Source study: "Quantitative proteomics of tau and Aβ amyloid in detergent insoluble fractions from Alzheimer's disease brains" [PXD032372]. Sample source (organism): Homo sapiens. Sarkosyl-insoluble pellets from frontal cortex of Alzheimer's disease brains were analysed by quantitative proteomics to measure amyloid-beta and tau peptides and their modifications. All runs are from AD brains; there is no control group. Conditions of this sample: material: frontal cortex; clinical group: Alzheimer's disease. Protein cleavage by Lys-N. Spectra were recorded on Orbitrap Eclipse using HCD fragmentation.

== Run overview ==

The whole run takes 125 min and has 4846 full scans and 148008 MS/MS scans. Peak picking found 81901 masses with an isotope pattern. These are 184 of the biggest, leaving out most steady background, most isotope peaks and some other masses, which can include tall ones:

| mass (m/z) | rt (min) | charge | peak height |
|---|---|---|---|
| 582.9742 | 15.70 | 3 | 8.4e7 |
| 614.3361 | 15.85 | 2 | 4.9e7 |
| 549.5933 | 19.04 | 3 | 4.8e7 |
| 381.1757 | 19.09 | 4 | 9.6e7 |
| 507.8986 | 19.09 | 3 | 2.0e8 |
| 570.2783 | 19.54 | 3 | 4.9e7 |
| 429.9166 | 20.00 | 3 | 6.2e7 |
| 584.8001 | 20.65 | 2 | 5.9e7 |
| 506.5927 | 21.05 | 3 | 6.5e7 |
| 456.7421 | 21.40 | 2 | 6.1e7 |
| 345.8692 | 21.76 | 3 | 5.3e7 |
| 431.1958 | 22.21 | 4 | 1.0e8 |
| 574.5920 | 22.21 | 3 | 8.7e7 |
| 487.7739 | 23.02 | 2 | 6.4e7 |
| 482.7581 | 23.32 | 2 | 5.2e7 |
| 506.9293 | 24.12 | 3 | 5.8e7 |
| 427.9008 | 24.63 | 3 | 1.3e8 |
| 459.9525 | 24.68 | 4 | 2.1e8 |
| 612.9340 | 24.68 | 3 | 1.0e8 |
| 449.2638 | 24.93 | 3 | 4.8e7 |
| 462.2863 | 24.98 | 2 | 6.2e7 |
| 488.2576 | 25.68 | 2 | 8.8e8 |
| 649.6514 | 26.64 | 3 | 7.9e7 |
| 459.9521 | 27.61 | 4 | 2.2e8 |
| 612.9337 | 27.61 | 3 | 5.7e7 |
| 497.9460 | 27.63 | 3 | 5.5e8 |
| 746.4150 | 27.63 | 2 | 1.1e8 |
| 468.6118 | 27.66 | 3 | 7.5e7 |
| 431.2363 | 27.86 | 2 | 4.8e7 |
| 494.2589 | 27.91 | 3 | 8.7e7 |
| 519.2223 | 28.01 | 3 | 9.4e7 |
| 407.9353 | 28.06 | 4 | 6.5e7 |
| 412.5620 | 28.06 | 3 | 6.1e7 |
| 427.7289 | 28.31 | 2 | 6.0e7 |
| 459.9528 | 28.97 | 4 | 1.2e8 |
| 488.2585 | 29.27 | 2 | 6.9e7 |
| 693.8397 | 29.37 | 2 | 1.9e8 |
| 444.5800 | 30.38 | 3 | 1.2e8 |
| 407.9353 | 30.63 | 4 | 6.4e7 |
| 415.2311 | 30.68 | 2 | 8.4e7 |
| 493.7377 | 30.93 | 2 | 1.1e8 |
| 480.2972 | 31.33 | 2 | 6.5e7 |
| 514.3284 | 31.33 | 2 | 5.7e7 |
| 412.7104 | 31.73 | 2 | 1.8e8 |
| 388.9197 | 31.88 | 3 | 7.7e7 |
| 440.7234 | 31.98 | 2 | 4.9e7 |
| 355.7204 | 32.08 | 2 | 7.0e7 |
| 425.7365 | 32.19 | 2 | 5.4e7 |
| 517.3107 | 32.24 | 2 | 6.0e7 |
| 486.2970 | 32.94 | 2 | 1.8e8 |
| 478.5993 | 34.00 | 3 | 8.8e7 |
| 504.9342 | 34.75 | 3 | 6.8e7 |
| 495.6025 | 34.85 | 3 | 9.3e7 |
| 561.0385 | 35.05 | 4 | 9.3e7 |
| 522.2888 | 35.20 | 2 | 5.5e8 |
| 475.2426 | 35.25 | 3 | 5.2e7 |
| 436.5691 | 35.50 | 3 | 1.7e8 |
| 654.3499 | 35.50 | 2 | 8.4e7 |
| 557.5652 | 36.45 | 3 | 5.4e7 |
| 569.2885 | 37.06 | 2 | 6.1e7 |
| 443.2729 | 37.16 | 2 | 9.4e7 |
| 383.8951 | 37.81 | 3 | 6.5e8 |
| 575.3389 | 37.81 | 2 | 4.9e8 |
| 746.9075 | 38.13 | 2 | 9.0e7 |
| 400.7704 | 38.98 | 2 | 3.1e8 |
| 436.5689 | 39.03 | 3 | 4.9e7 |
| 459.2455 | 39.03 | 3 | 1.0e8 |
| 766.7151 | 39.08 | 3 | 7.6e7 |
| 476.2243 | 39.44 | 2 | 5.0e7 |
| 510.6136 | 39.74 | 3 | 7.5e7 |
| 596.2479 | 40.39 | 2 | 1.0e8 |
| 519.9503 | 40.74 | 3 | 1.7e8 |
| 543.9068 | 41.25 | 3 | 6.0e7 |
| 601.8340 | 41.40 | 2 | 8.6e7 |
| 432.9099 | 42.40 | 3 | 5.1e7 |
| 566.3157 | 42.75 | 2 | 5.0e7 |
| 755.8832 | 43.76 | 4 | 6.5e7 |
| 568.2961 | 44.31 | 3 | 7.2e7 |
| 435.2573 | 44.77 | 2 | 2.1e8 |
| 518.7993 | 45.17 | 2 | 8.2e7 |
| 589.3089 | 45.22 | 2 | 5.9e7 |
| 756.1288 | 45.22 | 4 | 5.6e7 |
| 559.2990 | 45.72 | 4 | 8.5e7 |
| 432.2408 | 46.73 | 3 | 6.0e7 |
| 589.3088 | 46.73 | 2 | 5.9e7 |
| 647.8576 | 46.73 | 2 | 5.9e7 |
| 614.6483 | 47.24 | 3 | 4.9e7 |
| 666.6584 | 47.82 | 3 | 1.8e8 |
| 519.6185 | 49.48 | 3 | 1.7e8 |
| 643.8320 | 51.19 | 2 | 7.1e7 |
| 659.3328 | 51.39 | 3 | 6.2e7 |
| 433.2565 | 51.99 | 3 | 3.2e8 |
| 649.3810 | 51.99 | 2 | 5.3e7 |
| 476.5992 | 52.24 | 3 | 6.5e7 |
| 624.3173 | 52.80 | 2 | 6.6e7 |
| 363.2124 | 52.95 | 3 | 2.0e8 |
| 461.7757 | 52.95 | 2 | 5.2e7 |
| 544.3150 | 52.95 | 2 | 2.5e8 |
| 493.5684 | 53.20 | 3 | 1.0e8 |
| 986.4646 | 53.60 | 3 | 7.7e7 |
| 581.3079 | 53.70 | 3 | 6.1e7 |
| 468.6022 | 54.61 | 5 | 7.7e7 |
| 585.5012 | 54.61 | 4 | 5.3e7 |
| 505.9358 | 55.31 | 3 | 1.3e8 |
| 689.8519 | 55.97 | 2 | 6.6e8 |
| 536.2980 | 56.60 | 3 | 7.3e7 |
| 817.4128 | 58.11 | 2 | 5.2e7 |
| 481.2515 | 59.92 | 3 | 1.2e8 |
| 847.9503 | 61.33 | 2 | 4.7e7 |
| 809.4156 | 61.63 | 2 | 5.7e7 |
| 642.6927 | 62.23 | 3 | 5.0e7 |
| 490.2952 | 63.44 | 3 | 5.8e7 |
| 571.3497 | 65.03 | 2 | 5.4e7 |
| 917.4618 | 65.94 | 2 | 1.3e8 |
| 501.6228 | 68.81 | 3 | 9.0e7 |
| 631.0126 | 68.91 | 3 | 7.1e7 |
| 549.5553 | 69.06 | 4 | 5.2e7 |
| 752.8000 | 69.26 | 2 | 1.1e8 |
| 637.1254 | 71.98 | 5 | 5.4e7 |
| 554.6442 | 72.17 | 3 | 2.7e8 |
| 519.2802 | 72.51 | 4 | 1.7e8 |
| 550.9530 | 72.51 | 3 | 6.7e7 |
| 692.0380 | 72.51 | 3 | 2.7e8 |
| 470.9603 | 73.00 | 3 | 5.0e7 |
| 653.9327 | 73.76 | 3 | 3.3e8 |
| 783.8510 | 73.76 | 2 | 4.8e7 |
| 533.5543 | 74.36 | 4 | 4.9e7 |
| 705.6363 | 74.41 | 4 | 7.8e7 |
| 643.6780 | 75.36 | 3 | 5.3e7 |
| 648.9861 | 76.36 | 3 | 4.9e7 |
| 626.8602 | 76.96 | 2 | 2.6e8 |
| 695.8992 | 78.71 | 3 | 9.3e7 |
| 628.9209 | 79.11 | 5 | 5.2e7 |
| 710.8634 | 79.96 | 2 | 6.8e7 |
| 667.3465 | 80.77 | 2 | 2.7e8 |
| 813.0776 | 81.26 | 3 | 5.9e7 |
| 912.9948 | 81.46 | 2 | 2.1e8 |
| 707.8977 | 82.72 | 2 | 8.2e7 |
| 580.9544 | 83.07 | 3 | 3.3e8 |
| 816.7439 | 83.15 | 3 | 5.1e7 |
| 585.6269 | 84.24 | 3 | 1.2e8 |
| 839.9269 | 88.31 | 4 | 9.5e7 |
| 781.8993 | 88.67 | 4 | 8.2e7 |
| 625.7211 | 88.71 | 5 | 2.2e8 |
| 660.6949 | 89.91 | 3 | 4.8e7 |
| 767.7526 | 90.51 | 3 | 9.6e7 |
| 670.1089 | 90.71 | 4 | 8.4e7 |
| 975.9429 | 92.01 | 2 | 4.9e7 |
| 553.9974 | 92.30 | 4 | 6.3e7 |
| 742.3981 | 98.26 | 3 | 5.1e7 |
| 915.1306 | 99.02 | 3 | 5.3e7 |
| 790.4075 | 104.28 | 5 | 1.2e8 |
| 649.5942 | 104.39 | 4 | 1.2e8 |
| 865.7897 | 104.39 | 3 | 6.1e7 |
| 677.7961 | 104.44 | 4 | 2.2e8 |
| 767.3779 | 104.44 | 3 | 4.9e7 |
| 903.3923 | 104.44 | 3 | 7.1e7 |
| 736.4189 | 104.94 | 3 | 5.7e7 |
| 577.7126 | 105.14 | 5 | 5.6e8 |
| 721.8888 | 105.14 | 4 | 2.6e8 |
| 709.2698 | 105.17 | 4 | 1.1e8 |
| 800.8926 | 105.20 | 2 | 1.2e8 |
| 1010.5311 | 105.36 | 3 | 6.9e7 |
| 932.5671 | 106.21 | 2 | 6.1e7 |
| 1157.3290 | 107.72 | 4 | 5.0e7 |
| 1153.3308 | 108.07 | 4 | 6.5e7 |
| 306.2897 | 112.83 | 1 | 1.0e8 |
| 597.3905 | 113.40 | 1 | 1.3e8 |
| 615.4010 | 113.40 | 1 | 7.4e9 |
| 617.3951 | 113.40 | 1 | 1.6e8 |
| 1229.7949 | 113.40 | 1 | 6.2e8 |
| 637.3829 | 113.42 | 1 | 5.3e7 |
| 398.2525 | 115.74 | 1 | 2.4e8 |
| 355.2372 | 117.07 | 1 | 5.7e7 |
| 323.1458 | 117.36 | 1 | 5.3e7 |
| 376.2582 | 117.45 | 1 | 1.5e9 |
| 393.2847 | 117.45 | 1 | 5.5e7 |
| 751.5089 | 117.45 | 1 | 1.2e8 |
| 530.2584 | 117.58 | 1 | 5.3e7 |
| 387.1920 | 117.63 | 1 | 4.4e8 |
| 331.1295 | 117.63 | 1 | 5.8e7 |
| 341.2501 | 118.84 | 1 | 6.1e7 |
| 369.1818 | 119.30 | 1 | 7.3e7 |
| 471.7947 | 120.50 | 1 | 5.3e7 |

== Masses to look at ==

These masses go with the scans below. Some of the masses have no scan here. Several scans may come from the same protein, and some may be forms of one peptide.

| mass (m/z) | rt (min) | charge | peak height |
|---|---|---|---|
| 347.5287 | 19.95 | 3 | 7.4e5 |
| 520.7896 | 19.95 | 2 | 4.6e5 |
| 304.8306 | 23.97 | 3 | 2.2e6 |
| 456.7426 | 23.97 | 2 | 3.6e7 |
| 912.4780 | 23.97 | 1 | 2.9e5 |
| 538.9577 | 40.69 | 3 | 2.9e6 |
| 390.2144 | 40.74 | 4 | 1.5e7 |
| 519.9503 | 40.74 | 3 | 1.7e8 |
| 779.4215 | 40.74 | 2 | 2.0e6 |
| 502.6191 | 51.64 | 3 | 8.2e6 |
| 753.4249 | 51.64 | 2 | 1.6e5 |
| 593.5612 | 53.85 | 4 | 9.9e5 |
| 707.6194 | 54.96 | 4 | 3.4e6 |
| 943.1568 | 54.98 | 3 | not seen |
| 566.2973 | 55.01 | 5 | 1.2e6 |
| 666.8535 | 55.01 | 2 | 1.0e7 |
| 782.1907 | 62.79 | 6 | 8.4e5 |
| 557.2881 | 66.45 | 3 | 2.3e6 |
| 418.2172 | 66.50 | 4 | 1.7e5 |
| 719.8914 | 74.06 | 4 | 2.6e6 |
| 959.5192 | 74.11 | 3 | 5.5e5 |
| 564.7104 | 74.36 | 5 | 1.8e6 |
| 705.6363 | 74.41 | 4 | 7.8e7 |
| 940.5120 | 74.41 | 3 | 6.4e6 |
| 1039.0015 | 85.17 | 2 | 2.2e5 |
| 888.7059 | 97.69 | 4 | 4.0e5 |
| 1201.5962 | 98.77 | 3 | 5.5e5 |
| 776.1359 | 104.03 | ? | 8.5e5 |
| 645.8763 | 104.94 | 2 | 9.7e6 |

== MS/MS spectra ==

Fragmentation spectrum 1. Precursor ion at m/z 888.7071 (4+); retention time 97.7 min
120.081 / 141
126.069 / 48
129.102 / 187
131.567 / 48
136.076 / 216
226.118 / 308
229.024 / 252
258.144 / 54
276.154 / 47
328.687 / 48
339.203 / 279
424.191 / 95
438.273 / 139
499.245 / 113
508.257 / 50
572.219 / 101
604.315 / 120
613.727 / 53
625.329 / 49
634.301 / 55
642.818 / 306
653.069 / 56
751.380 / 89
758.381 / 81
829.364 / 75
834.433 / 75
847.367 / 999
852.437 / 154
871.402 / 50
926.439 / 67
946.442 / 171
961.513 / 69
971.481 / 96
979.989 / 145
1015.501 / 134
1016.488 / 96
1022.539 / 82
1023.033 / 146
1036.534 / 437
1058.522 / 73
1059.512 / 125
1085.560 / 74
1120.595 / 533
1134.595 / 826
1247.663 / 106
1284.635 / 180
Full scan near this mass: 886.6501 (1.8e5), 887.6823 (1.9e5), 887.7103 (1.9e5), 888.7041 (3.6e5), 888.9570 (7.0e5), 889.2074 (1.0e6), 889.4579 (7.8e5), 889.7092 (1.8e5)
Peak identities: y2 (276.154); y7 (847.367); y7++ (424.191); y8 (946.442); y9 (1059.512); y11 (1284.635); y11++ (642.818); b6 (604.315); b7 (751.380); b8 (852.437); b9 (1015.501); b9++ (508.257); b18++ (979.989); b19++ (1036.534); b21++ (1134.595); y1-H2O (129.102); y2-H2O (258.144); y7-H2O (829.364); y11-NH3++ (634.301); b8-H2O (834.433); b9-H2O++ (499.245); b18-NH3++ (971.481); int. PQ (226.118); int. PQL (339.203); int. VPQL (438.273); int. PETED (572.219); imm F (120.081); imm Y (136.076)
Assignment: RAASAFFTYVSLSQEGRSLPVPQLVPETEDEK
Reliability: good, 90%

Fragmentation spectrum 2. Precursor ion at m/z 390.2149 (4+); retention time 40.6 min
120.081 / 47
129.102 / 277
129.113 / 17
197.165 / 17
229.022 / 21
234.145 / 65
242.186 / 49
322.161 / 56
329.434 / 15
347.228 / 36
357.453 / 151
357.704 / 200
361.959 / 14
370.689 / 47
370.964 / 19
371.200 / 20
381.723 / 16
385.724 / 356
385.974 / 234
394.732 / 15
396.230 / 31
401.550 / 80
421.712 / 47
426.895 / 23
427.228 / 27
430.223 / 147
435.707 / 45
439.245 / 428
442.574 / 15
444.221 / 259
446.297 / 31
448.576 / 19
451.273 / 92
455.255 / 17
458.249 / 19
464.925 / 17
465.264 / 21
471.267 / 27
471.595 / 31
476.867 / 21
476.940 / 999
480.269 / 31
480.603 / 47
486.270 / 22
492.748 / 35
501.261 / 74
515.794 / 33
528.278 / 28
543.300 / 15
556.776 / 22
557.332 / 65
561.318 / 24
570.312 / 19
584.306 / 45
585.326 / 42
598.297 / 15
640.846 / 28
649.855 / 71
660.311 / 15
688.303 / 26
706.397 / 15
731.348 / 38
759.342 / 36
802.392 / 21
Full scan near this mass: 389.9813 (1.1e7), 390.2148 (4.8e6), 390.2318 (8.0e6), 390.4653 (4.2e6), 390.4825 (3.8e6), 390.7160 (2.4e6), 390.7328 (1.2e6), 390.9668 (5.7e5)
Peak identities: y2 (234.145); y3 (347.228); y4 (446.297); b6++ (322.161); b7++ (370.689); b8++ (444.221); b9++ (492.748); b10++ (556.776); y5-NH3 (557.332); b8-NH3++ (435.707); imm F (120.081); imm R (129.113)
Assignment: KADDGRPFPQVIKS
Reliability: good, 90%

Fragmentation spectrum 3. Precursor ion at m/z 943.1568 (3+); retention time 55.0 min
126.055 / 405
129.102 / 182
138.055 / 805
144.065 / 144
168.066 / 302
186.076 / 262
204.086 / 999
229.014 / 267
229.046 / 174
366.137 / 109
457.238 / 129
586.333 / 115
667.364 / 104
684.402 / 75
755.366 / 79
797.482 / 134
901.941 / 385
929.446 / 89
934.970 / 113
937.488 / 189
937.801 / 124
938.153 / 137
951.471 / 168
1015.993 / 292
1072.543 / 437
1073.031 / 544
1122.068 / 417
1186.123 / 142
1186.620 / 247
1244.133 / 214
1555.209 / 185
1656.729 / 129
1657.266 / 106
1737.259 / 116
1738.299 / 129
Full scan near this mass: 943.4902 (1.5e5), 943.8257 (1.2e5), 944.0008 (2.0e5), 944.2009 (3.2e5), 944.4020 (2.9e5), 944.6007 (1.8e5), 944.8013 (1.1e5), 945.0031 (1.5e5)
Peak identities: y15++ (901.941); y16++ (951.471); y17++ (1015.993); y18++ (1072.543); y19++ (1122.068); y20++ (1186.123); b4 (457.238); b6 (684.402); b7 (797.482); prec-NH3+++ (937.488); y20++ isotope (1186.620)
Assignment: KNVDKVLEVPPVVYSRQEQEEEGR
Reliability: good, 90%

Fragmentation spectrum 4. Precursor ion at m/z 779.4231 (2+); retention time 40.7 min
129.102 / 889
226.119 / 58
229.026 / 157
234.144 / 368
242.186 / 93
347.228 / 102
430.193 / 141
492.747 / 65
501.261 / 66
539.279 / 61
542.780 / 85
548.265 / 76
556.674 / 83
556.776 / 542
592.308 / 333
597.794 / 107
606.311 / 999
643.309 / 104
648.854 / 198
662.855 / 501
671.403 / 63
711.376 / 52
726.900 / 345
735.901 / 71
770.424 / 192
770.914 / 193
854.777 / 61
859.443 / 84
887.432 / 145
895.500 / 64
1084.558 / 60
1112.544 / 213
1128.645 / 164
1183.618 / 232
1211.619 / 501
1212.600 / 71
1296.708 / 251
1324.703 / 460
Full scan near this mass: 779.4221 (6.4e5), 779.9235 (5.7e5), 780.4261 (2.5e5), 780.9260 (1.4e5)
Same neutral mass as scan 2, in a different charge state and at about the same time. Shared peaks include that scan's b9++, b10++, y2 and y3.
Peak identities: y2 (234.144); y3 (347.228); y6 (671.403); y10 (1128.645); b4 (430.193); b6 (643.309); b8 (887.432); b9++ (492.747); b10 (1112.544); b10++ (556.776); b11 (1211.619); b11++ (606.311); b12 (1324.703); b12++ (662.855); b13++ (726.900); b10-NH3++ (548.265); b11-NH3++ (597.794); a8 (859.443); a11 (1183.618); a12 (1296.708); prec-H2O++ (770.424); prec-NH3++ (770.914); int. PQ (226.119); int. IK (242.186)
Assignment: KADDGRPFPQVIKS
Reliability: firm, 99%

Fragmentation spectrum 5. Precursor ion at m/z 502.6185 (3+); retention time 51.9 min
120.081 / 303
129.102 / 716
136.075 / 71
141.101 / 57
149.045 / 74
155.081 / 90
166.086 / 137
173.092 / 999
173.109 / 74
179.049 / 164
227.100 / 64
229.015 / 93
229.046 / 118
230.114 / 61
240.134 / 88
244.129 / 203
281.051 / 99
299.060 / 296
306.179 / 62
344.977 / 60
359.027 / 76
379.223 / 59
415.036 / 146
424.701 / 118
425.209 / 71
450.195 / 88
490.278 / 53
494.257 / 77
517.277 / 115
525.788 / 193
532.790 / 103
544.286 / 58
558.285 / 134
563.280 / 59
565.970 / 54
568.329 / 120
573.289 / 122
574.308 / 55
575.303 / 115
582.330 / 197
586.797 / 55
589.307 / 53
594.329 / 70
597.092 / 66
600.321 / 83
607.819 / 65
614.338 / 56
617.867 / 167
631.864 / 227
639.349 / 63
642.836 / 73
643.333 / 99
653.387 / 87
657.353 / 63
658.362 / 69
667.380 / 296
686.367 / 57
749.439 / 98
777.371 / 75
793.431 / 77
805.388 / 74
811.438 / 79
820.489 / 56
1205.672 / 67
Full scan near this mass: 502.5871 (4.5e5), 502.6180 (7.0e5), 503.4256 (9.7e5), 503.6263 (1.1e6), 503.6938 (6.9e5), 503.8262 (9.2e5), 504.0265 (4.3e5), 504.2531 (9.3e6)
Peak identities: y2 (173.092); y3 (244.129); y7 (749.439); b5 (573.289); b6 (686.367); b9++ (525.788); b10++ (582.330); b11++ (631.864); b12++ (667.380); y2-H2O (155.081); b2-H2O (240.134); b9-NH3++ (517.277)
Assignment: KELSDIAHRIVAPG
Reliability: firm, 99%

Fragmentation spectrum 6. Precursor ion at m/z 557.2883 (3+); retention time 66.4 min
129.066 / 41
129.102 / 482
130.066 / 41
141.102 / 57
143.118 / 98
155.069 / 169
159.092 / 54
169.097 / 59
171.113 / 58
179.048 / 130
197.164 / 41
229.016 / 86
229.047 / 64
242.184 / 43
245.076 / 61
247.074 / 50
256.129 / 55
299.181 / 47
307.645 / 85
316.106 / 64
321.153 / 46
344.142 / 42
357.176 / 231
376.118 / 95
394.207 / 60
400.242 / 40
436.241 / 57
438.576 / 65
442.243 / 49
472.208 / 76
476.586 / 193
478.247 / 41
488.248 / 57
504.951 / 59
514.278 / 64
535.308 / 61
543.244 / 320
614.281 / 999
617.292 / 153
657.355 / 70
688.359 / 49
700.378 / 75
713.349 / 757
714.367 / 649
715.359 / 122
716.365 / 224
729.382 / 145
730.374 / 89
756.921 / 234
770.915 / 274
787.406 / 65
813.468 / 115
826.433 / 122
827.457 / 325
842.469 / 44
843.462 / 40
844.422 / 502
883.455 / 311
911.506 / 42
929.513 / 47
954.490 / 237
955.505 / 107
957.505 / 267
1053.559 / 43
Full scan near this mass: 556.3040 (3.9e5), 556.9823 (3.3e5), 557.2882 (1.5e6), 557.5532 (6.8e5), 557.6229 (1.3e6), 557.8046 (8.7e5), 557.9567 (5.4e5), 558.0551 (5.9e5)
Peak identities: y1 (179.048); y2 (316.106); y3 (472.208); y4 (543.244); y5 (614.281); y5++ (307.645); y6 (713.349); y6++ (357.176); y7 (826.433); y8 (883.455); y9 (954.490); y10 (1053.559); b2 (242.184); b4 (488.248); b5 (617.292); b6 (716.365); b7 (787.406); b7++ (394.207); b8 (844.422); b9 (957.505); a9 (929.513); int. AG (129.066); int. VA-CO (143.118); int. VA (171.113); int. DE (245.076); int. MD (247.074); int. AAR (299.181); int. DEV (344.142); int. MDE (376.118); int. AARH (436.241)
Assignment: KLMDEVAGIVAARHC[Carbamidomethyl]
Reliability: firm, 99%

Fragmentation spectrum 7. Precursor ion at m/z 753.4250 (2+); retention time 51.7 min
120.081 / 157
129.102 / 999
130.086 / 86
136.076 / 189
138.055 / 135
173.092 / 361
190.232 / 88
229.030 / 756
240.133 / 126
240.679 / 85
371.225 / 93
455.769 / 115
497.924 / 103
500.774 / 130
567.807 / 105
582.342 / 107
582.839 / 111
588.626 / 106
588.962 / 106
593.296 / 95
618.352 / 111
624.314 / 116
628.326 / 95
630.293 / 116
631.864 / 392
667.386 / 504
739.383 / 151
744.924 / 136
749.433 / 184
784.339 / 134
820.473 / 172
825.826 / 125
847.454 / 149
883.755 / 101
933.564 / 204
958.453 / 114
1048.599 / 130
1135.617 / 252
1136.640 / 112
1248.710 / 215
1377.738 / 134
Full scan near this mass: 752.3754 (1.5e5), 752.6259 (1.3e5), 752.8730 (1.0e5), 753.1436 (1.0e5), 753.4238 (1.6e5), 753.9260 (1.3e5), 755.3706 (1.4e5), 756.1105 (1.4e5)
Same neutral mass as scan 5, in a different charge state and at about the same time. The peaks in common include scan 5's b10++, b11++, b12++, y2 and y7.
Peak identities: y2 (173.092); y7 (749.433); y8 (820.473); y9 (933.564); y10 (1048.599); y11 (1135.617); y12 (1248.710); y13 (1377.738); b3 (371.225); b10++ (582.342); b11++ (631.864); b12++ (667.386); b2-H2O (240.133); prec-NH3++ (744.924); b10++ isotope (582.839)
Assignment: KELSDIAHRIVAPG
Reliability: firm, 99%

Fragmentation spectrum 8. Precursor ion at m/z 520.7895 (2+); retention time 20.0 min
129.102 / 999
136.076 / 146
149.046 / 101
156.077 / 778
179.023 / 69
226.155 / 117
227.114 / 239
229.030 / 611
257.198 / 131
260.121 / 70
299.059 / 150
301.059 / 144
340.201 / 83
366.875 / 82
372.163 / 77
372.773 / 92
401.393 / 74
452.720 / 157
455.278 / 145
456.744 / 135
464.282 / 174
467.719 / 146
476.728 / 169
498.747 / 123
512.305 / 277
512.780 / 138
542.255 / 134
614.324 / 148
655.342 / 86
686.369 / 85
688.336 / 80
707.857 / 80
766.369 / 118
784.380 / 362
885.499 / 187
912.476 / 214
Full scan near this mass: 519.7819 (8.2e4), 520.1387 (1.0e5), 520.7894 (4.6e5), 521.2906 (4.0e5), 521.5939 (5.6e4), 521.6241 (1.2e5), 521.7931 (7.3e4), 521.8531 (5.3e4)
Peak identities: y1 (156.077); y2 (227.114); y3 (340.201); y5 (542.255); y6 (655.342); y7 (784.380); y8 (912.476); y8++ (456.744); b2 (257.198); b8 (885.499); y7-H2O (766.369)
Assignment: KKELSDIAH
Reliability: firm, 99%

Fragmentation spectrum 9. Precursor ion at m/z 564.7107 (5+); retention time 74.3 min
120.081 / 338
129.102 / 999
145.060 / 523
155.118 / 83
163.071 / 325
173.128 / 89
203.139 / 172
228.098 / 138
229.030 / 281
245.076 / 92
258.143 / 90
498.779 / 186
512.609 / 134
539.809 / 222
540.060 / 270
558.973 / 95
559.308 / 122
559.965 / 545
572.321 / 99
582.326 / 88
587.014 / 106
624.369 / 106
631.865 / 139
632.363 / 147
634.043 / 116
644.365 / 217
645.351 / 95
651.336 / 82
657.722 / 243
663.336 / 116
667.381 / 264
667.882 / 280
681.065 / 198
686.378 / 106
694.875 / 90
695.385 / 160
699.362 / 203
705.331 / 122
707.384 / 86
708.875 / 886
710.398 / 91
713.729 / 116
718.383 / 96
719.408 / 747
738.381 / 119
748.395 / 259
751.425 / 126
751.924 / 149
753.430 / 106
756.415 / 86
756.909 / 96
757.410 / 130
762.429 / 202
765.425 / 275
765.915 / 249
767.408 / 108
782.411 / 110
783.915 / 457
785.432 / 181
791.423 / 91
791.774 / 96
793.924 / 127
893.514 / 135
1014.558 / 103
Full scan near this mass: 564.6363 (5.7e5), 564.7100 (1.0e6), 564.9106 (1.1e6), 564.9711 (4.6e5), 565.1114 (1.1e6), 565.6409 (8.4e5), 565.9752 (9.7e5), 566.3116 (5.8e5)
Against scan 5, the neutral mass is about 1313.68 Da heavier. Recurring here: that scan's b6, b10++, b11++ and b12++.
Peak identities: y2 (203.139); b2 (258.143); b6 (686.378); b7 (757.410); b10++ (582.326); b11++ (631.865); b12++ (667.381); b17++ (893.514); b20+++ (681.065); b21+++ (719.408); b22+++ (762.429); b23+++ (791.423); b13-NH3++ (707.384); b11++ isotope (632.363); b12++ isotope (667.882)
Assignment: KELSDIAHRIVAPGKGILAADESTGSIA
Reliability: good, 90%

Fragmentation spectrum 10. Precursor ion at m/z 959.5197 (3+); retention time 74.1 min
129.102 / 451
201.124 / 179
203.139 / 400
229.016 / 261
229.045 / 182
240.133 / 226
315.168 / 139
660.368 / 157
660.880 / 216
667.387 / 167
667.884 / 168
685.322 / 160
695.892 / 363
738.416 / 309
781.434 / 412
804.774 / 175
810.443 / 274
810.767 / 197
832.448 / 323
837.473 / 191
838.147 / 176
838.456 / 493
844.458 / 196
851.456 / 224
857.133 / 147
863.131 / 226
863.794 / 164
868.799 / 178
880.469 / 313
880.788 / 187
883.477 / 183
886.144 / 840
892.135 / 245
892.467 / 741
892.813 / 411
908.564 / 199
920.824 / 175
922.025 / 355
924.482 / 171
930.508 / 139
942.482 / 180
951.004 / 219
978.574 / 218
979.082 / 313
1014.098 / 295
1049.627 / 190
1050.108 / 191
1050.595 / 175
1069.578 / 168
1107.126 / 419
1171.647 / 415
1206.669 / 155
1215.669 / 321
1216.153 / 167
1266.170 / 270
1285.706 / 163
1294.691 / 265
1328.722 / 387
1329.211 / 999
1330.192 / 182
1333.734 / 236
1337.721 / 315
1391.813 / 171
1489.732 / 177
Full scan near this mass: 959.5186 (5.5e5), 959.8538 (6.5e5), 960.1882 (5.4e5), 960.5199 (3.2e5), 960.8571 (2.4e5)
Peak identities: y2 (203.139); b11++ (660.368); b12++ (695.892); b17++ (922.025); b18++ (978.574); b19++ (1014.098); b20++ (1049.627); b21++ (1107.126); b22++ (1171.647); b26++ (1337.721); b2-H2O (240.133); b23-NH3++ (1206.669); b25-NH3++ (1285.706); b26-H2O++ (1328.722); b26-NH3++ (1329.211); b18++ isotope (979.082)
Assignment: KELSDIAH[Carbamidomethyl]RIVAPGKGILAADESTGSIA
Reliability: speculative, 15%
Lower-ranked matches: KE[Carbamidomethyl]LSDIAHRIVAPGKGILAADESTGSIA - speculative, 15%; KELSD[Carbamidomethyl]IAHRIVAPGKGILAADESTGSIA - speculative, 5%

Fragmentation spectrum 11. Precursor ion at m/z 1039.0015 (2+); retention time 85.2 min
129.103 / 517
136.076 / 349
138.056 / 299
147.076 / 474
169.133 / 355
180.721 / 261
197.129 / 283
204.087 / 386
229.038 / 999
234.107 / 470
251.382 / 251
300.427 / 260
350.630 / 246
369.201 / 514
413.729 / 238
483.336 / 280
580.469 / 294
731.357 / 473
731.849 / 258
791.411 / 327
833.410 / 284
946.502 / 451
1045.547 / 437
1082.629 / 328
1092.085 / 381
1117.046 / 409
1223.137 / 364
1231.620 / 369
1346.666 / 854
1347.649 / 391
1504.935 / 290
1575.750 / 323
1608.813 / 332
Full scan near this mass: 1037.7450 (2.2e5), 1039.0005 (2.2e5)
Peak identities: y1 (147.076); y2 (234.107); y7 (731.357); b7 (833.410); b8 (946.502); b9 (1045.547); b11 (1231.620); b12 (1346.666)
Assignment: KSM[Oxidation]EIEVLVDADPVVDSSQ
Reliability: good, 90%

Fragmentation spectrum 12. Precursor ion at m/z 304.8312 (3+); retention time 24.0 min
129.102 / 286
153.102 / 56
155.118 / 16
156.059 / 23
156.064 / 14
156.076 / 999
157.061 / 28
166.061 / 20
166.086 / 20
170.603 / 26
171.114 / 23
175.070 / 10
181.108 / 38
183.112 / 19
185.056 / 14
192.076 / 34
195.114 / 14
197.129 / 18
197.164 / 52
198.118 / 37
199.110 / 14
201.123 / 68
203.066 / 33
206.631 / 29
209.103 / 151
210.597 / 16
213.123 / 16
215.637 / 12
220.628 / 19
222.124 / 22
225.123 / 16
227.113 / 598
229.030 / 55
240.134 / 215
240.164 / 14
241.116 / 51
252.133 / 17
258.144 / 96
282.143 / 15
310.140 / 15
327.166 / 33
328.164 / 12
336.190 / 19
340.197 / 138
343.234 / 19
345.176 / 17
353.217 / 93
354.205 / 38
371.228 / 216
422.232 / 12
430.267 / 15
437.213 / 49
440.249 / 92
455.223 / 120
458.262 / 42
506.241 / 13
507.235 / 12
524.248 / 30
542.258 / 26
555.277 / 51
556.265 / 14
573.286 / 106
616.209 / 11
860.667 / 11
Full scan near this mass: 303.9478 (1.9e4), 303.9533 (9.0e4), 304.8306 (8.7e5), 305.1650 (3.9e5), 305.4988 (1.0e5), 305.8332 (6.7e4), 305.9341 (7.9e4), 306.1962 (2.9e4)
Compared with scan 8, this peptide measures about 128.09 Da lighter. Shared peaks include scan 8's y1, y2, y3 and y5.
Peak identities: y1 (156.076); y2 (227.113); y3 (340.197); y3++ (170.603); y4 (455.223); y5 (542.258); b2 (258.144); b3 (371.228); b4 (458.262); b5 (573.286); y2-H2O (209.103); y4-H2O (437.213); y5-H2O (524.248); b2-H2O (240.134); b2-NH3 (241.116); b3-H2O (353.217); b3-NH3 (354.205); b4-H2O (440.249); b4-H2O++ (220.628); b5-H2O (555.277); b5-NH3 (556.265); a3 (343.234); a4 (430.267); int. SD-CO (175.070); int. LS-H2O (183.112); int. SD-H2O (185.056); int. LS (201.123); int. SD (203.066)
Assignment: KELSDIAH
Reliability: firm, 99%

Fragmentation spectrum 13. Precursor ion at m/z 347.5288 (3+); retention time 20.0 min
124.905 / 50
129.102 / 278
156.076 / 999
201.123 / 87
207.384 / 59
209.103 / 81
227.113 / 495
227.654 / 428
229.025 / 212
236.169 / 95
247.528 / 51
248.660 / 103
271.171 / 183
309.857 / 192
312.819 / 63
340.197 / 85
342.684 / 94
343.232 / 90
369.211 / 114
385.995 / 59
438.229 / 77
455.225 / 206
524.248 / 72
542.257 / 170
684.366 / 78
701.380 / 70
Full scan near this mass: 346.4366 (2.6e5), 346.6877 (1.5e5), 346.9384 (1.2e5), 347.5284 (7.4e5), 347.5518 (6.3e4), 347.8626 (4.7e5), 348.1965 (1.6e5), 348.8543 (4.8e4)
Same neutral mass as scan 8, at another charge and at about the same time. Shared peaks include that scan's y1, y2, y3 and y5.
Peak identities: y1 (156.076); y2 (227.113); y3 (340.197); y4 (455.225); y5 (542.257); b2++ (129.102); b6 (701.380); y2-H2O (209.103); y5-H2O (524.248); b3-NH3 (369.211); b6-NH3++ (342.684); int. LS (201.123)
Assignment: KKELSDIAH
Reliability: firm, 99%

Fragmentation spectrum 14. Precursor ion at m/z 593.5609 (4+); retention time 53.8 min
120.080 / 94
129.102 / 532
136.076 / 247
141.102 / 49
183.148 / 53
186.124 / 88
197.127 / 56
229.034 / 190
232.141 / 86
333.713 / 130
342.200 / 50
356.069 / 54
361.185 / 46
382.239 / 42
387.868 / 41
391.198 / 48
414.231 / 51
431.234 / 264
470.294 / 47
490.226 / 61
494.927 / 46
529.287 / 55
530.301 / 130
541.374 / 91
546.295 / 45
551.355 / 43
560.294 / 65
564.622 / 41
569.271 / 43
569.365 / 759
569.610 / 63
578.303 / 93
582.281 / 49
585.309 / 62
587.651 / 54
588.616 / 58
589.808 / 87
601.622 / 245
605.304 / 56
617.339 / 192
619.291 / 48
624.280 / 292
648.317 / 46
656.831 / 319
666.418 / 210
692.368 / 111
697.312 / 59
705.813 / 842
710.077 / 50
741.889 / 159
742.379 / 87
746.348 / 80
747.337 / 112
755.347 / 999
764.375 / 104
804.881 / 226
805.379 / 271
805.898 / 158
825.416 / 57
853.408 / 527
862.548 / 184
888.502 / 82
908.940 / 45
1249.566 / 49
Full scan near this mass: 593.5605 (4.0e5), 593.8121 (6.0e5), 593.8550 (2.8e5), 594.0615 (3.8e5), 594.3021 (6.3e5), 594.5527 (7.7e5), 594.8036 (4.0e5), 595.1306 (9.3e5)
Peak identities: y2 (232.141); y3 (361.185); y4 (490.226); y6 (747.337); y10++ (624.280); y11++ (705.813); y12++ (755.347); y13++ (804.881); y14++ (853.408); y14+++ (569.271); y15+++ (601.622); b4 (470.294); b5 (569.365); b6 (666.418); b6++ (333.713); b7++ (382.239); b8 (862.548); y11-NH3++ (697.312); y12-H2O++ (746.348); b5-H2O (551.355); a5 (541.374); int. VP (197.127); int. VLE (342.200); int. PVVYS (546.295); imm Y (136.076); y14+++ isotope (569.610); y13++ isotope (805.379)
Assignment: KVLEVPPVVYSRQEQEEEGR
Reliability: firm, 99%

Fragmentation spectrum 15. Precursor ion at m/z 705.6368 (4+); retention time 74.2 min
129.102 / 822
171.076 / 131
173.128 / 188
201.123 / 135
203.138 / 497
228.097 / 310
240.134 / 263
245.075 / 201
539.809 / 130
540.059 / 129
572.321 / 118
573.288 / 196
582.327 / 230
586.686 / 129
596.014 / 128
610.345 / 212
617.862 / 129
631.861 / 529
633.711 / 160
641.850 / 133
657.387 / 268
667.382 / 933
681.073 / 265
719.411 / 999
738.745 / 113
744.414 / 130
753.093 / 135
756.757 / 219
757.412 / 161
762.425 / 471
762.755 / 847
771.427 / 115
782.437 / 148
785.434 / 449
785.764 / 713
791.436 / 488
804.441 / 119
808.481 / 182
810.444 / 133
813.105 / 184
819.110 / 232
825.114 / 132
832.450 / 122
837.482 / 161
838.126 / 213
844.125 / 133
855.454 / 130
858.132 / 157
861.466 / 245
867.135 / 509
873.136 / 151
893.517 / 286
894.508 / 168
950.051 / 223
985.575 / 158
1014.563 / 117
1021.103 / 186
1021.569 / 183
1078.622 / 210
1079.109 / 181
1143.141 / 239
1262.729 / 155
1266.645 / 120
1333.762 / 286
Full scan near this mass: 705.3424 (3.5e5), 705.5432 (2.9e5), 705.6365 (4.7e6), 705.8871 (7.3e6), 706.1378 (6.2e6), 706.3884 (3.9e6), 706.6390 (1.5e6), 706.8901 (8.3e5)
The same neutral mass as scan 9, in a different charge state and at about the same time. Recurring here: that scan's b11++, b12++, b17++, b20+++, b21+++, b22+++, b23+++ and y2.
Peak identities: y2 (203.138); b5 (573.288); b7 (757.412); b10++ (582.327); b11 (1262.729); b11++ (631.861); b12 (1333.762); b12++ (667.382); b14++ (744.414); b15++ (808.481); b17++ (893.517); b17+++ (596.014); b18++ (950.051); b18+++ (633.711); b19++ (985.575); b19+++ (657.387); b20++ (1021.103); b20+++ (681.073); b21++ (1078.622); b21+++ (719.411); b22++ (1143.141); b22+++ (762.425); b23+++ (791.436); b24+++ (825.114); b25+++ (844.125); b26+++ (873.136); b2-H2O (240.134); int. LS-CO (173.128); int. LS (201.123); int. DE (245.075); b22+++ isotope (762.755)
Assignment: KELSDIAHRIVAPGKGILAADESTGSIA
Reliability: firm, 99%

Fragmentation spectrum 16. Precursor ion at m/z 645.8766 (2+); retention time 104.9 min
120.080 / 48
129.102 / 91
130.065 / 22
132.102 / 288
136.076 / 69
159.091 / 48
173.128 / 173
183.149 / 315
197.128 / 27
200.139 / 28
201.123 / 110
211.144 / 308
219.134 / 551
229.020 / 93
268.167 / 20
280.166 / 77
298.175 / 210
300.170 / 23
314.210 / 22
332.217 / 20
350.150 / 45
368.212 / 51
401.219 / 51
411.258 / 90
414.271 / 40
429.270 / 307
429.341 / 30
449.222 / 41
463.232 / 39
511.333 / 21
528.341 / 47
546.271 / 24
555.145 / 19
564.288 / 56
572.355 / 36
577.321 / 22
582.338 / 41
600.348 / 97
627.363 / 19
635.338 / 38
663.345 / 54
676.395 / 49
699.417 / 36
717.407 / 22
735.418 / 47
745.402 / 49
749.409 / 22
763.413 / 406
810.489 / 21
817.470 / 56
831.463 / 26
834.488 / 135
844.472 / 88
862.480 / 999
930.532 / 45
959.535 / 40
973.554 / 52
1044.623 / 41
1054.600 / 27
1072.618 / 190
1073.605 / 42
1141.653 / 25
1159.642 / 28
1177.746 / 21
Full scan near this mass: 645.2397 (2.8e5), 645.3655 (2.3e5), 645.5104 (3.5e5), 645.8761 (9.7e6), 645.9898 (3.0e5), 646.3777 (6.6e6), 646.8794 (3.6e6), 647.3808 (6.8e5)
Peak identities: y1 (132.102); y2 (219.134); y3 (332.217); y4 (429.270); y5 (528.341); b2 (200.139); b4 (414.271); b5 (600.348); b6 (763.413); b7 (862.480); b8 (959.535); b9 (1072.618); b10 (1159.642); y2-H2O (201.123); y3-H2O (314.210); y4-H2O (411.258); y9-H2O (1073.605); b5-H2O (582.338); b6-H2O (745.402); b7-H2O (844.472); b9-H2O (1054.600); a5 (572.355); a6 (735.418); a7 (834.488); a9 (1044.623); int. PL-CO (183.149); int. VP (197.128); int. PL (211.144); int. PLS-H2O (280.166); int. PLS (298.175); int. LW (300.170); int. WY (350.150); int. TLW (401.219); int. LWY (463.232); int. WYVP (546.271); imm Y (136.076); imm W (159.091)
Assignment: KATLWYVPLSL
Reliability: firm, 99%

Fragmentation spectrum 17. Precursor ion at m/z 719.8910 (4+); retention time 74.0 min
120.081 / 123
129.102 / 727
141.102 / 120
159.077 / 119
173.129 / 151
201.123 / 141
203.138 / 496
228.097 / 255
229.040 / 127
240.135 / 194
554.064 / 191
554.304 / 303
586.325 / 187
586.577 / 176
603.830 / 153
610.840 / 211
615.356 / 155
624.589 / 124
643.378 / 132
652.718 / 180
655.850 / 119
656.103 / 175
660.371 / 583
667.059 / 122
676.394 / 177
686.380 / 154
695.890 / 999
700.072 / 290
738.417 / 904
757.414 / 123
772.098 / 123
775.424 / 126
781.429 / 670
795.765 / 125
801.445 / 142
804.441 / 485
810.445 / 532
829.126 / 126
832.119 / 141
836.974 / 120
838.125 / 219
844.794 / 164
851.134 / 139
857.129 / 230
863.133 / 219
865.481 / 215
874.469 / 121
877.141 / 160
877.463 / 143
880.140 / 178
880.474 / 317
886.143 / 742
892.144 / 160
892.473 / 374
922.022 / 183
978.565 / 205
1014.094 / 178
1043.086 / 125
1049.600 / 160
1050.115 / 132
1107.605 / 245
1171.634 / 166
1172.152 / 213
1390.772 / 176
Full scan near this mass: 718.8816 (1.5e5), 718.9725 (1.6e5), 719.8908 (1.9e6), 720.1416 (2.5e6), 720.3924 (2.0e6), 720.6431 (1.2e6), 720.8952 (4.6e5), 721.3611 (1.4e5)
Against scan 15, the neutral mass is about 57.02 Da heavier. Shared peaks include that scan's b7 and y2. Moved by the same mass, divided by the ion's charge: that scan's b10++ to 610.840, b11++ to 660.371, b12 to 1390.772, b12++ to 695.890, b15++ to 836.974.
Peak identities: y2 (203.138); b6 (686.380); b7 (757.414); b9 (1107.605); b9++ (554.304); b10++ (610.840); b11++ (660.371); b12 (1390.772); b12++ (695.890); b15++ (836.974); b16++ (865.481); b17++ (922.022); b18++ (978.565); b18+++ (652.718); b19++ (1014.094); b19+++ (676.394); b20++ (1049.600); b20+++ (700.072); b21+++ (738.417); b22++ (1171.634); b22+++ (781.429); b23+++ (810.445); b25+++ (863.133); b26+++ (892.144); b2-H2O (240.135); int. TG (159.077); int. LS-CO (173.129); int. LS (201.123); b26+++ isotope (892.473)
Assignment: KELSDIAH[Carbamidomethyl]RIVAPGKGILAADESTGSIA
Reliability: tentative, 60%
Lower-ranked matches: KELSD[Carbamidomethyl]IAHRIVAPGKGILAADESTGSIA - speculative, 5%

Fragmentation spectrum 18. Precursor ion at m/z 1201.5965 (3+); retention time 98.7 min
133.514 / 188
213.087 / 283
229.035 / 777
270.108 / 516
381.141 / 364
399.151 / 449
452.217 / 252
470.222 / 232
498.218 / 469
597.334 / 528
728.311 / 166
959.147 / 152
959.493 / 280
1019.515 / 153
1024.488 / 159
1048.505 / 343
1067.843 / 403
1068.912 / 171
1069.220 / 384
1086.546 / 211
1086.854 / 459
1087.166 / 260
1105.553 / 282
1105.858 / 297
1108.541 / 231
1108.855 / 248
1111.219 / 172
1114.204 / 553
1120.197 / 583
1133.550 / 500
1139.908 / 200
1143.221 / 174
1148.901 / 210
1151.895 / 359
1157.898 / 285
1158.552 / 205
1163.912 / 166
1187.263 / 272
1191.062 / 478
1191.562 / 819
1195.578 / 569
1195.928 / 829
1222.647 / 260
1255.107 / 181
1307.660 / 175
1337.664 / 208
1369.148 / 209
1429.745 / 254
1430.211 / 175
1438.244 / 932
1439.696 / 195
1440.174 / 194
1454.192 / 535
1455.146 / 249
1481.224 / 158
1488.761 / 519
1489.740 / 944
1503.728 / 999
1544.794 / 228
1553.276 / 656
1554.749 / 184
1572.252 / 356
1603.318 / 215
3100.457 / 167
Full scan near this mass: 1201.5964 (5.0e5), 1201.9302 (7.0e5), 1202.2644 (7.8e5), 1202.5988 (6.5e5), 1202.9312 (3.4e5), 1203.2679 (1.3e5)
Peak identities: y6 (597.334); y13 (1222.647); y27++ (1438.244); y28++ (1488.761); y29++ (1553.276); b4 (399.151); b5 (498.218); b7 (728.311); b13 (1337.664); b20++ (1133.550); b21++ (1191.062); b27++ (1454.192); b28++ (1503.728); b29++ (1572.252); b4-H2O (381.141); a5 (470.222); prec-H2O+++ (1195.578); prec-NH3+++ (1195.928); int. PD (213.087); int. GPD (270.108); b21++ isotope (1191.562)
Assignment: [Acetyl]-SGPDVETPSAIQIC[Carbamidomethyl]RIMRPDDANVAGNVHGGTIL
Reliability: good, 90%

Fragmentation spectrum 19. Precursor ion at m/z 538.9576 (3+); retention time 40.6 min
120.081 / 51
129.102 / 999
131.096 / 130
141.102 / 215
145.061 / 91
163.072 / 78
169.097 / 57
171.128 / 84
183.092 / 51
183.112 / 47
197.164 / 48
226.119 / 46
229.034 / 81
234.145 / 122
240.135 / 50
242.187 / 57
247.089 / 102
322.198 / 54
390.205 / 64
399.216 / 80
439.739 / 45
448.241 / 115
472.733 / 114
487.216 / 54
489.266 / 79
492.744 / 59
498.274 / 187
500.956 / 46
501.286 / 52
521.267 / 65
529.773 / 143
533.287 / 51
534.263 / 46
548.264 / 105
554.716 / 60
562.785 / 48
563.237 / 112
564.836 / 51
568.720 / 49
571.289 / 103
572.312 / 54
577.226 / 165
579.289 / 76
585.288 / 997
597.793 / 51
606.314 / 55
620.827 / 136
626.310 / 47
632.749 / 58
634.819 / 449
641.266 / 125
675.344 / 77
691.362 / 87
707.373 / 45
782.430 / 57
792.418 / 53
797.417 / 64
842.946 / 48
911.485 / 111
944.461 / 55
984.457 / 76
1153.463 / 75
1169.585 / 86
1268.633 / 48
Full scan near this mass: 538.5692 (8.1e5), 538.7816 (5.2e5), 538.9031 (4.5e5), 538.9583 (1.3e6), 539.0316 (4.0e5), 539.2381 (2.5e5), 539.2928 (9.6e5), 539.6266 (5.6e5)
Peak identities: y2 (234.145); y10++ (564.836); b4 (487.216); b8 (944.461); b8++ (472.733); b9++ (521.267); b10 (1169.585); b10++ (585.288); b11 (1268.633); b11++ (634.819); b12++ (691.362); b2-NH3 (183.112); b11-NH3++ (626.310); prec-NH3+++ (533.287); imm F (120.081)
Assignment: KAD[Carbamidomethyl]DGRPFPQVIKS
Reliability: speculative, 15%
Lower-ranked matches: KADD[Carbamidomethyl]GRPFPQVIKS - speculative, 15%

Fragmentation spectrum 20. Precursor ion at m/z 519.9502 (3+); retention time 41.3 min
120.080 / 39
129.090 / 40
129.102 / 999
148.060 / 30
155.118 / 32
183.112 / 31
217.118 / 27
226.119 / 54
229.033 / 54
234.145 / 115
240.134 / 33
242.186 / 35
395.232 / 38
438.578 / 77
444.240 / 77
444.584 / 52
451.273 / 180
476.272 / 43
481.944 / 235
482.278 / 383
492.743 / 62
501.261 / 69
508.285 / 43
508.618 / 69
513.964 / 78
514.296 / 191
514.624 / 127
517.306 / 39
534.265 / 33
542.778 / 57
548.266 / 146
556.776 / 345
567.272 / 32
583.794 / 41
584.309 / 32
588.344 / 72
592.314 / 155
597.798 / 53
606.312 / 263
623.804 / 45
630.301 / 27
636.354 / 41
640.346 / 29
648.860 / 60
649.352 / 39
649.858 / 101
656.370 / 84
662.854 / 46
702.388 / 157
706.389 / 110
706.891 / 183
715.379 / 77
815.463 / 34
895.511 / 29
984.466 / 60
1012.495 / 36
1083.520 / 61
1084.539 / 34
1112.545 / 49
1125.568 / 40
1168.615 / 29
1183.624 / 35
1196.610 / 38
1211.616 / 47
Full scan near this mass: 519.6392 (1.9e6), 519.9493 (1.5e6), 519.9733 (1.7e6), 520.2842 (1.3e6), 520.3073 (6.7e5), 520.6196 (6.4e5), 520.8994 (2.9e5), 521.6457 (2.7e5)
Same neutral mass as scan 2, at another charge. The peaks in common include that scan's b9++, b10++ and y2.
Peak identities: y2 (234.145); y13++ (715.379); b9++ (492.743); b10 (1112.545); b10++ (556.776); b11 (1211.616); b11++ (606.312); b12++ (662.854); y2-NH3 (217.118); b2-NH3 (183.112); b10-NH3++ (548.266); b11-NH3++ (597.798); a11 (1183.624); imm F (120.080)
Assignment: KADDGRPFPQVIKS
Reliability: good, 90%

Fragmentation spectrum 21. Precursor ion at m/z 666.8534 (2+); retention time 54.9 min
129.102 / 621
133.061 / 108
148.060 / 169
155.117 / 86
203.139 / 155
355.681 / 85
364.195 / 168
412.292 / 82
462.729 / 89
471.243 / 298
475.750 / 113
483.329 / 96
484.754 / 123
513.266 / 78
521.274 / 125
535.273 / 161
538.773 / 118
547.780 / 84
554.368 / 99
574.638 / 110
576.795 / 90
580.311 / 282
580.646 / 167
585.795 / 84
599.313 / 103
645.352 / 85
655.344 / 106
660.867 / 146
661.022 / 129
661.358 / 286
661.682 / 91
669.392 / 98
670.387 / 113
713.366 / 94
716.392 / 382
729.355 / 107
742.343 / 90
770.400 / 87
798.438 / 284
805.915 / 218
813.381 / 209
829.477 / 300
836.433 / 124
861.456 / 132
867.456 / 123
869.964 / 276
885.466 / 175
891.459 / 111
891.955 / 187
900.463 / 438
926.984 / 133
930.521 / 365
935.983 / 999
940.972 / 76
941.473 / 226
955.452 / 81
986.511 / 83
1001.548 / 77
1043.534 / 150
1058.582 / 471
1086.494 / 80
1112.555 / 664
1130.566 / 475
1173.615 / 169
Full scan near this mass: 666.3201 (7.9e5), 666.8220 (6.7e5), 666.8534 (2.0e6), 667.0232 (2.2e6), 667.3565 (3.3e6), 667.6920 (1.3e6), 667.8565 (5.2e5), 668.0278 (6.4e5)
Peak identities: y2 (203.139); y6 (535.273); b4 (412.292); b5 (483.329); b6 (554.368); b7 (669.392); b8 (798.438); b9 (885.466); b10 (986.511); b11 (1043.534); b12 (1130.566); b9-H2O (867.456); b10-H2O++ (484.754); b11-H2O++ (513.266); b12-H2O (1112.555)
Assignment: KGILAADESTGSIA
Reliability: firm, 99%
Looks chimeric with: KAQQRDVDGATLARLDLE, 3+, precursor 667.02. Ions: y1 (148.060); y5 (645.352); y6 (716.392); y7 (829.477); y8 (930.521); b8 (941.473); y10 (1058.582); y11 (1173.615)

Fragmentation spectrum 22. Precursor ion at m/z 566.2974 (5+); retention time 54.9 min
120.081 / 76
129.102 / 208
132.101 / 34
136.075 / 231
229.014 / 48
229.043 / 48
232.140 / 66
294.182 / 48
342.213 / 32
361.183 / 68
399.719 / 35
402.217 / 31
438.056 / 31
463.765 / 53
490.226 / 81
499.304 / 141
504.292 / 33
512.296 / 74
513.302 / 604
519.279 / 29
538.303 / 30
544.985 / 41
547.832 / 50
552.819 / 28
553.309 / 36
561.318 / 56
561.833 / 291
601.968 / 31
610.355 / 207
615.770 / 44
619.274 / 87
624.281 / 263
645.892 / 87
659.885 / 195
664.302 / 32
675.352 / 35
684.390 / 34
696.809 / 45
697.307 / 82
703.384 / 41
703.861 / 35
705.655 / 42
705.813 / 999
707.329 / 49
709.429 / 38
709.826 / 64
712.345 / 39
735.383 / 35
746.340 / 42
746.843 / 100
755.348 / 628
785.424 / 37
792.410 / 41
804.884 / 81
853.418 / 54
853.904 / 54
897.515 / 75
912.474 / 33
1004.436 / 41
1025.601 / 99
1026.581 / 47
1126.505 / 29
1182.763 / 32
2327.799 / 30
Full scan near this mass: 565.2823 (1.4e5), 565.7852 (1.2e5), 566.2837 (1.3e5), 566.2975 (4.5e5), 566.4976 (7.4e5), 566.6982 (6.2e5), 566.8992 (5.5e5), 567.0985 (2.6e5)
Relative to scan 14, this peptide measures about 456.24 Da heavier. Shared peaks include scan 14's y2, y3, y4, y10++, y11++, y12++, y13++ and y14++. Moved by the same mass, divided by the ion's charge: scan 14's b5 to 1025.601 (b9 here), b6++ to 561.833 (b10++ here), b7++ to 610.355 (b11++ here).
Peak identities: y2 (232.140); y3 (361.183); y4 (490.226); y5 (619.274); y8 (1004.436); y10++ (624.281); y11++ (705.813); y12++ (755.348); y13++ (804.884); y14++ (853.418); b3 (342.213); b8++ (463.765); b9 (1025.601); b9++ (513.302); b10++ (561.833); b11++ (610.355); b12++ (659.885); b13++ (709.429); y10-NH3++ (615.770); y11-H2O++ (696.809); y11-NH3++ (697.307); y12-H2O++ (746.340); y12-NH3++ (746.843); b9-H2O++ (504.292); b10-H2O++ (552.819); b10-NH3++ (553.309); int. VPP (294.182); imm Y (136.075)
Assignment: KNVDKVLEVPPVVYSRQEQEEEGR
Reliability: firm, 99%

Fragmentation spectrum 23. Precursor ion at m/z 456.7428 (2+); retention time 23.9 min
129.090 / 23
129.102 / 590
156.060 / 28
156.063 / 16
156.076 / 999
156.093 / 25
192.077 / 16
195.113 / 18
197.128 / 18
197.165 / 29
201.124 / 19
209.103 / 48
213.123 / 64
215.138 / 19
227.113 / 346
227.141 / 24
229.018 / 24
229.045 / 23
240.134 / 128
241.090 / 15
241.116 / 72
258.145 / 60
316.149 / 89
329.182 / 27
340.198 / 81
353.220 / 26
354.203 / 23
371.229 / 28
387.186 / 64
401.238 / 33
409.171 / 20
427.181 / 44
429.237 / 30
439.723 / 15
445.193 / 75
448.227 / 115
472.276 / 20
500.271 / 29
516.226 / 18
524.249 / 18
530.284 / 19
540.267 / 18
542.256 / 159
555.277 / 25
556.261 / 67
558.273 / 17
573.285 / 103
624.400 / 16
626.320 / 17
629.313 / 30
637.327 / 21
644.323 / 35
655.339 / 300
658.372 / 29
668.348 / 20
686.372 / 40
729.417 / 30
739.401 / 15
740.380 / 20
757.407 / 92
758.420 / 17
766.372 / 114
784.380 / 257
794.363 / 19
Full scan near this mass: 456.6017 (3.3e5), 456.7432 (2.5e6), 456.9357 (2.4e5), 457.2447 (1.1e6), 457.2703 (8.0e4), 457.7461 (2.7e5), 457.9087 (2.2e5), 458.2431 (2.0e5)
The same neutral mass as scan 12, in a different charge state and at about the same time. The peaks in common include that scan's b2, b3, b5, y1, y2, y3 and y5.
Peak identities: y1 (156.076); y2 (227.113); y3 (340.198); y5 (542.256); y6 (655.339); y7 (784.380); b2 (258.145); b3 (371.229); b5 (573.285); b6 (686.372); b7 (757.407); y2-H2O (209.103); y5-H2O (524.249); y6-H2O (637.327); y7-H2O (766.372); b2-H2O (240.134); b2-NH3 (241.116); b3-H2O (353.220); b3-NH3 (354.203); b5-H2O (555.277); b5-NH3 (556.261); b7-H2O (739.401); b7-NH3 (740.380); a6 (658.372); a7 (729.417); prec-NH3++ (448.227); int. LS (201.124); int. LSD (316.149); int. SDIA (387.186); int. LSDI (429.237); int. ELSD (445.193)
Assignment: KELSDIAH
Reliability: firm, 99%

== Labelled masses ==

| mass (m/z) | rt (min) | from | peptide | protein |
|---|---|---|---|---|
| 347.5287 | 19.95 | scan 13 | KKELSDIAH | ALDOA |
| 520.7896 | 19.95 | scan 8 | KKELSDIAH | ALDOA |
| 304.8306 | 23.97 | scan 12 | KELSDIAH | ALDOA |
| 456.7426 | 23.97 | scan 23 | KELSDIAH | ALDOA |
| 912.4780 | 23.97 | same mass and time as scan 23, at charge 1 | KELSDIAH | ALDOA |
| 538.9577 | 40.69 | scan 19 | KAD[Carbamidomethyl]DGRPFPQVIKS (only a guess) | ALDOA, if the peptide is right |
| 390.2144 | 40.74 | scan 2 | KADDGRPFPQVIKS | ALDOA |
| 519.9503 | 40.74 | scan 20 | KADDGRPFPQVIKS | ALDOA |
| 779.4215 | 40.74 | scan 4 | KADDGRPFPQVIKS | ALDOA |
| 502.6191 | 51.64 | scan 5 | KELSDIAHRIVAPG | ALDOA |
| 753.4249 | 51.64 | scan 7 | KELSDIAHRIVAPG | ALDOA |
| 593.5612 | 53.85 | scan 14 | KVLEVPPVVYSRQEQEEEGR | ACOT7 |
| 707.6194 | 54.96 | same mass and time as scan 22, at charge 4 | KNVDKVLEVPPVVYSRQEQEEEGR | ACOT7 |
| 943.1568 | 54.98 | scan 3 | KNVDKVLEVPPVVYSRQEQEEEGR | ACOT7 |
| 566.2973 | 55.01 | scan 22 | KNVDKVLEVPPVVYSRQEQEEEGR | ACOT7 |
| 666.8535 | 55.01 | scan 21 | KGILAADESTGSIA | ALDOA |
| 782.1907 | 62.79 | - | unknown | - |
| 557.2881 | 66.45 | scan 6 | KLMDEVAGIVAARHC[Carbamidomethyl] | ACOT7 |
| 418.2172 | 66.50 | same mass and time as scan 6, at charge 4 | KLMDEVAGIVAARHC[Carbamidomethyl] | ACOT7 |
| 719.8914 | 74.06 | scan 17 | KELSDIAH[Carbamidomethyl]RIVAPGKGILAADESTGSIA (uncertain) | ALDOA, if the peptide is right |
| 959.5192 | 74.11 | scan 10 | KELSDIAH[Carbamidomethyl]RIVAPGKGILAADESTGSIA (only a guess) | ALDOA, if the peptide is right |
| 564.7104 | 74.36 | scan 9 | KELSDIAHRIVAPGKGILAADESTGSIA | ALDOA |
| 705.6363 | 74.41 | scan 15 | KELSDIAHRIVAPGKGILAADESTGSIA | ALDOA |
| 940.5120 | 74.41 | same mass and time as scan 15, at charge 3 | KELSDIAHRIVAPGKGILAADESTGSIA | ALDOA |
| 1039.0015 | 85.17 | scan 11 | KSM[Oxidation]EIEVLVDADPVVDSSQ | ACOT7 |
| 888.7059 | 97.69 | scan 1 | RAASAFFTYVSLSQEGRSLPVPQLVPETEDEK | ACOT7 |
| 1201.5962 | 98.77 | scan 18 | [Acetyl]-SGPDVETPSAIQIC[Carbamidomethyl]RIMRPDDANVAGNVHGGTIL | a variant or close relative of ACOT7 |
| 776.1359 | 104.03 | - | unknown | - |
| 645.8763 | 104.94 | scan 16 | KATLWYVPLSL | ACOT7 |

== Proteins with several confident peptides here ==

- Scans 1, 3, 6, 11, 14, 16, 18 and 22: 7 peptides of Cytosolic acyl coenzyme A thioester hydrolase (ACOT7, O00154) or of its close relatives.
- Scans 2, 4, 5, 7, 8, 9, 12, 13, 15, 20, 21 and 23: 6 peptides of Fructose-bisphosphate aldolase A (ALDOA, P04075). These scans cover residues 13-41 and 87-100 of its 364 residues. Scans 10, 17 and 19 may belong here too.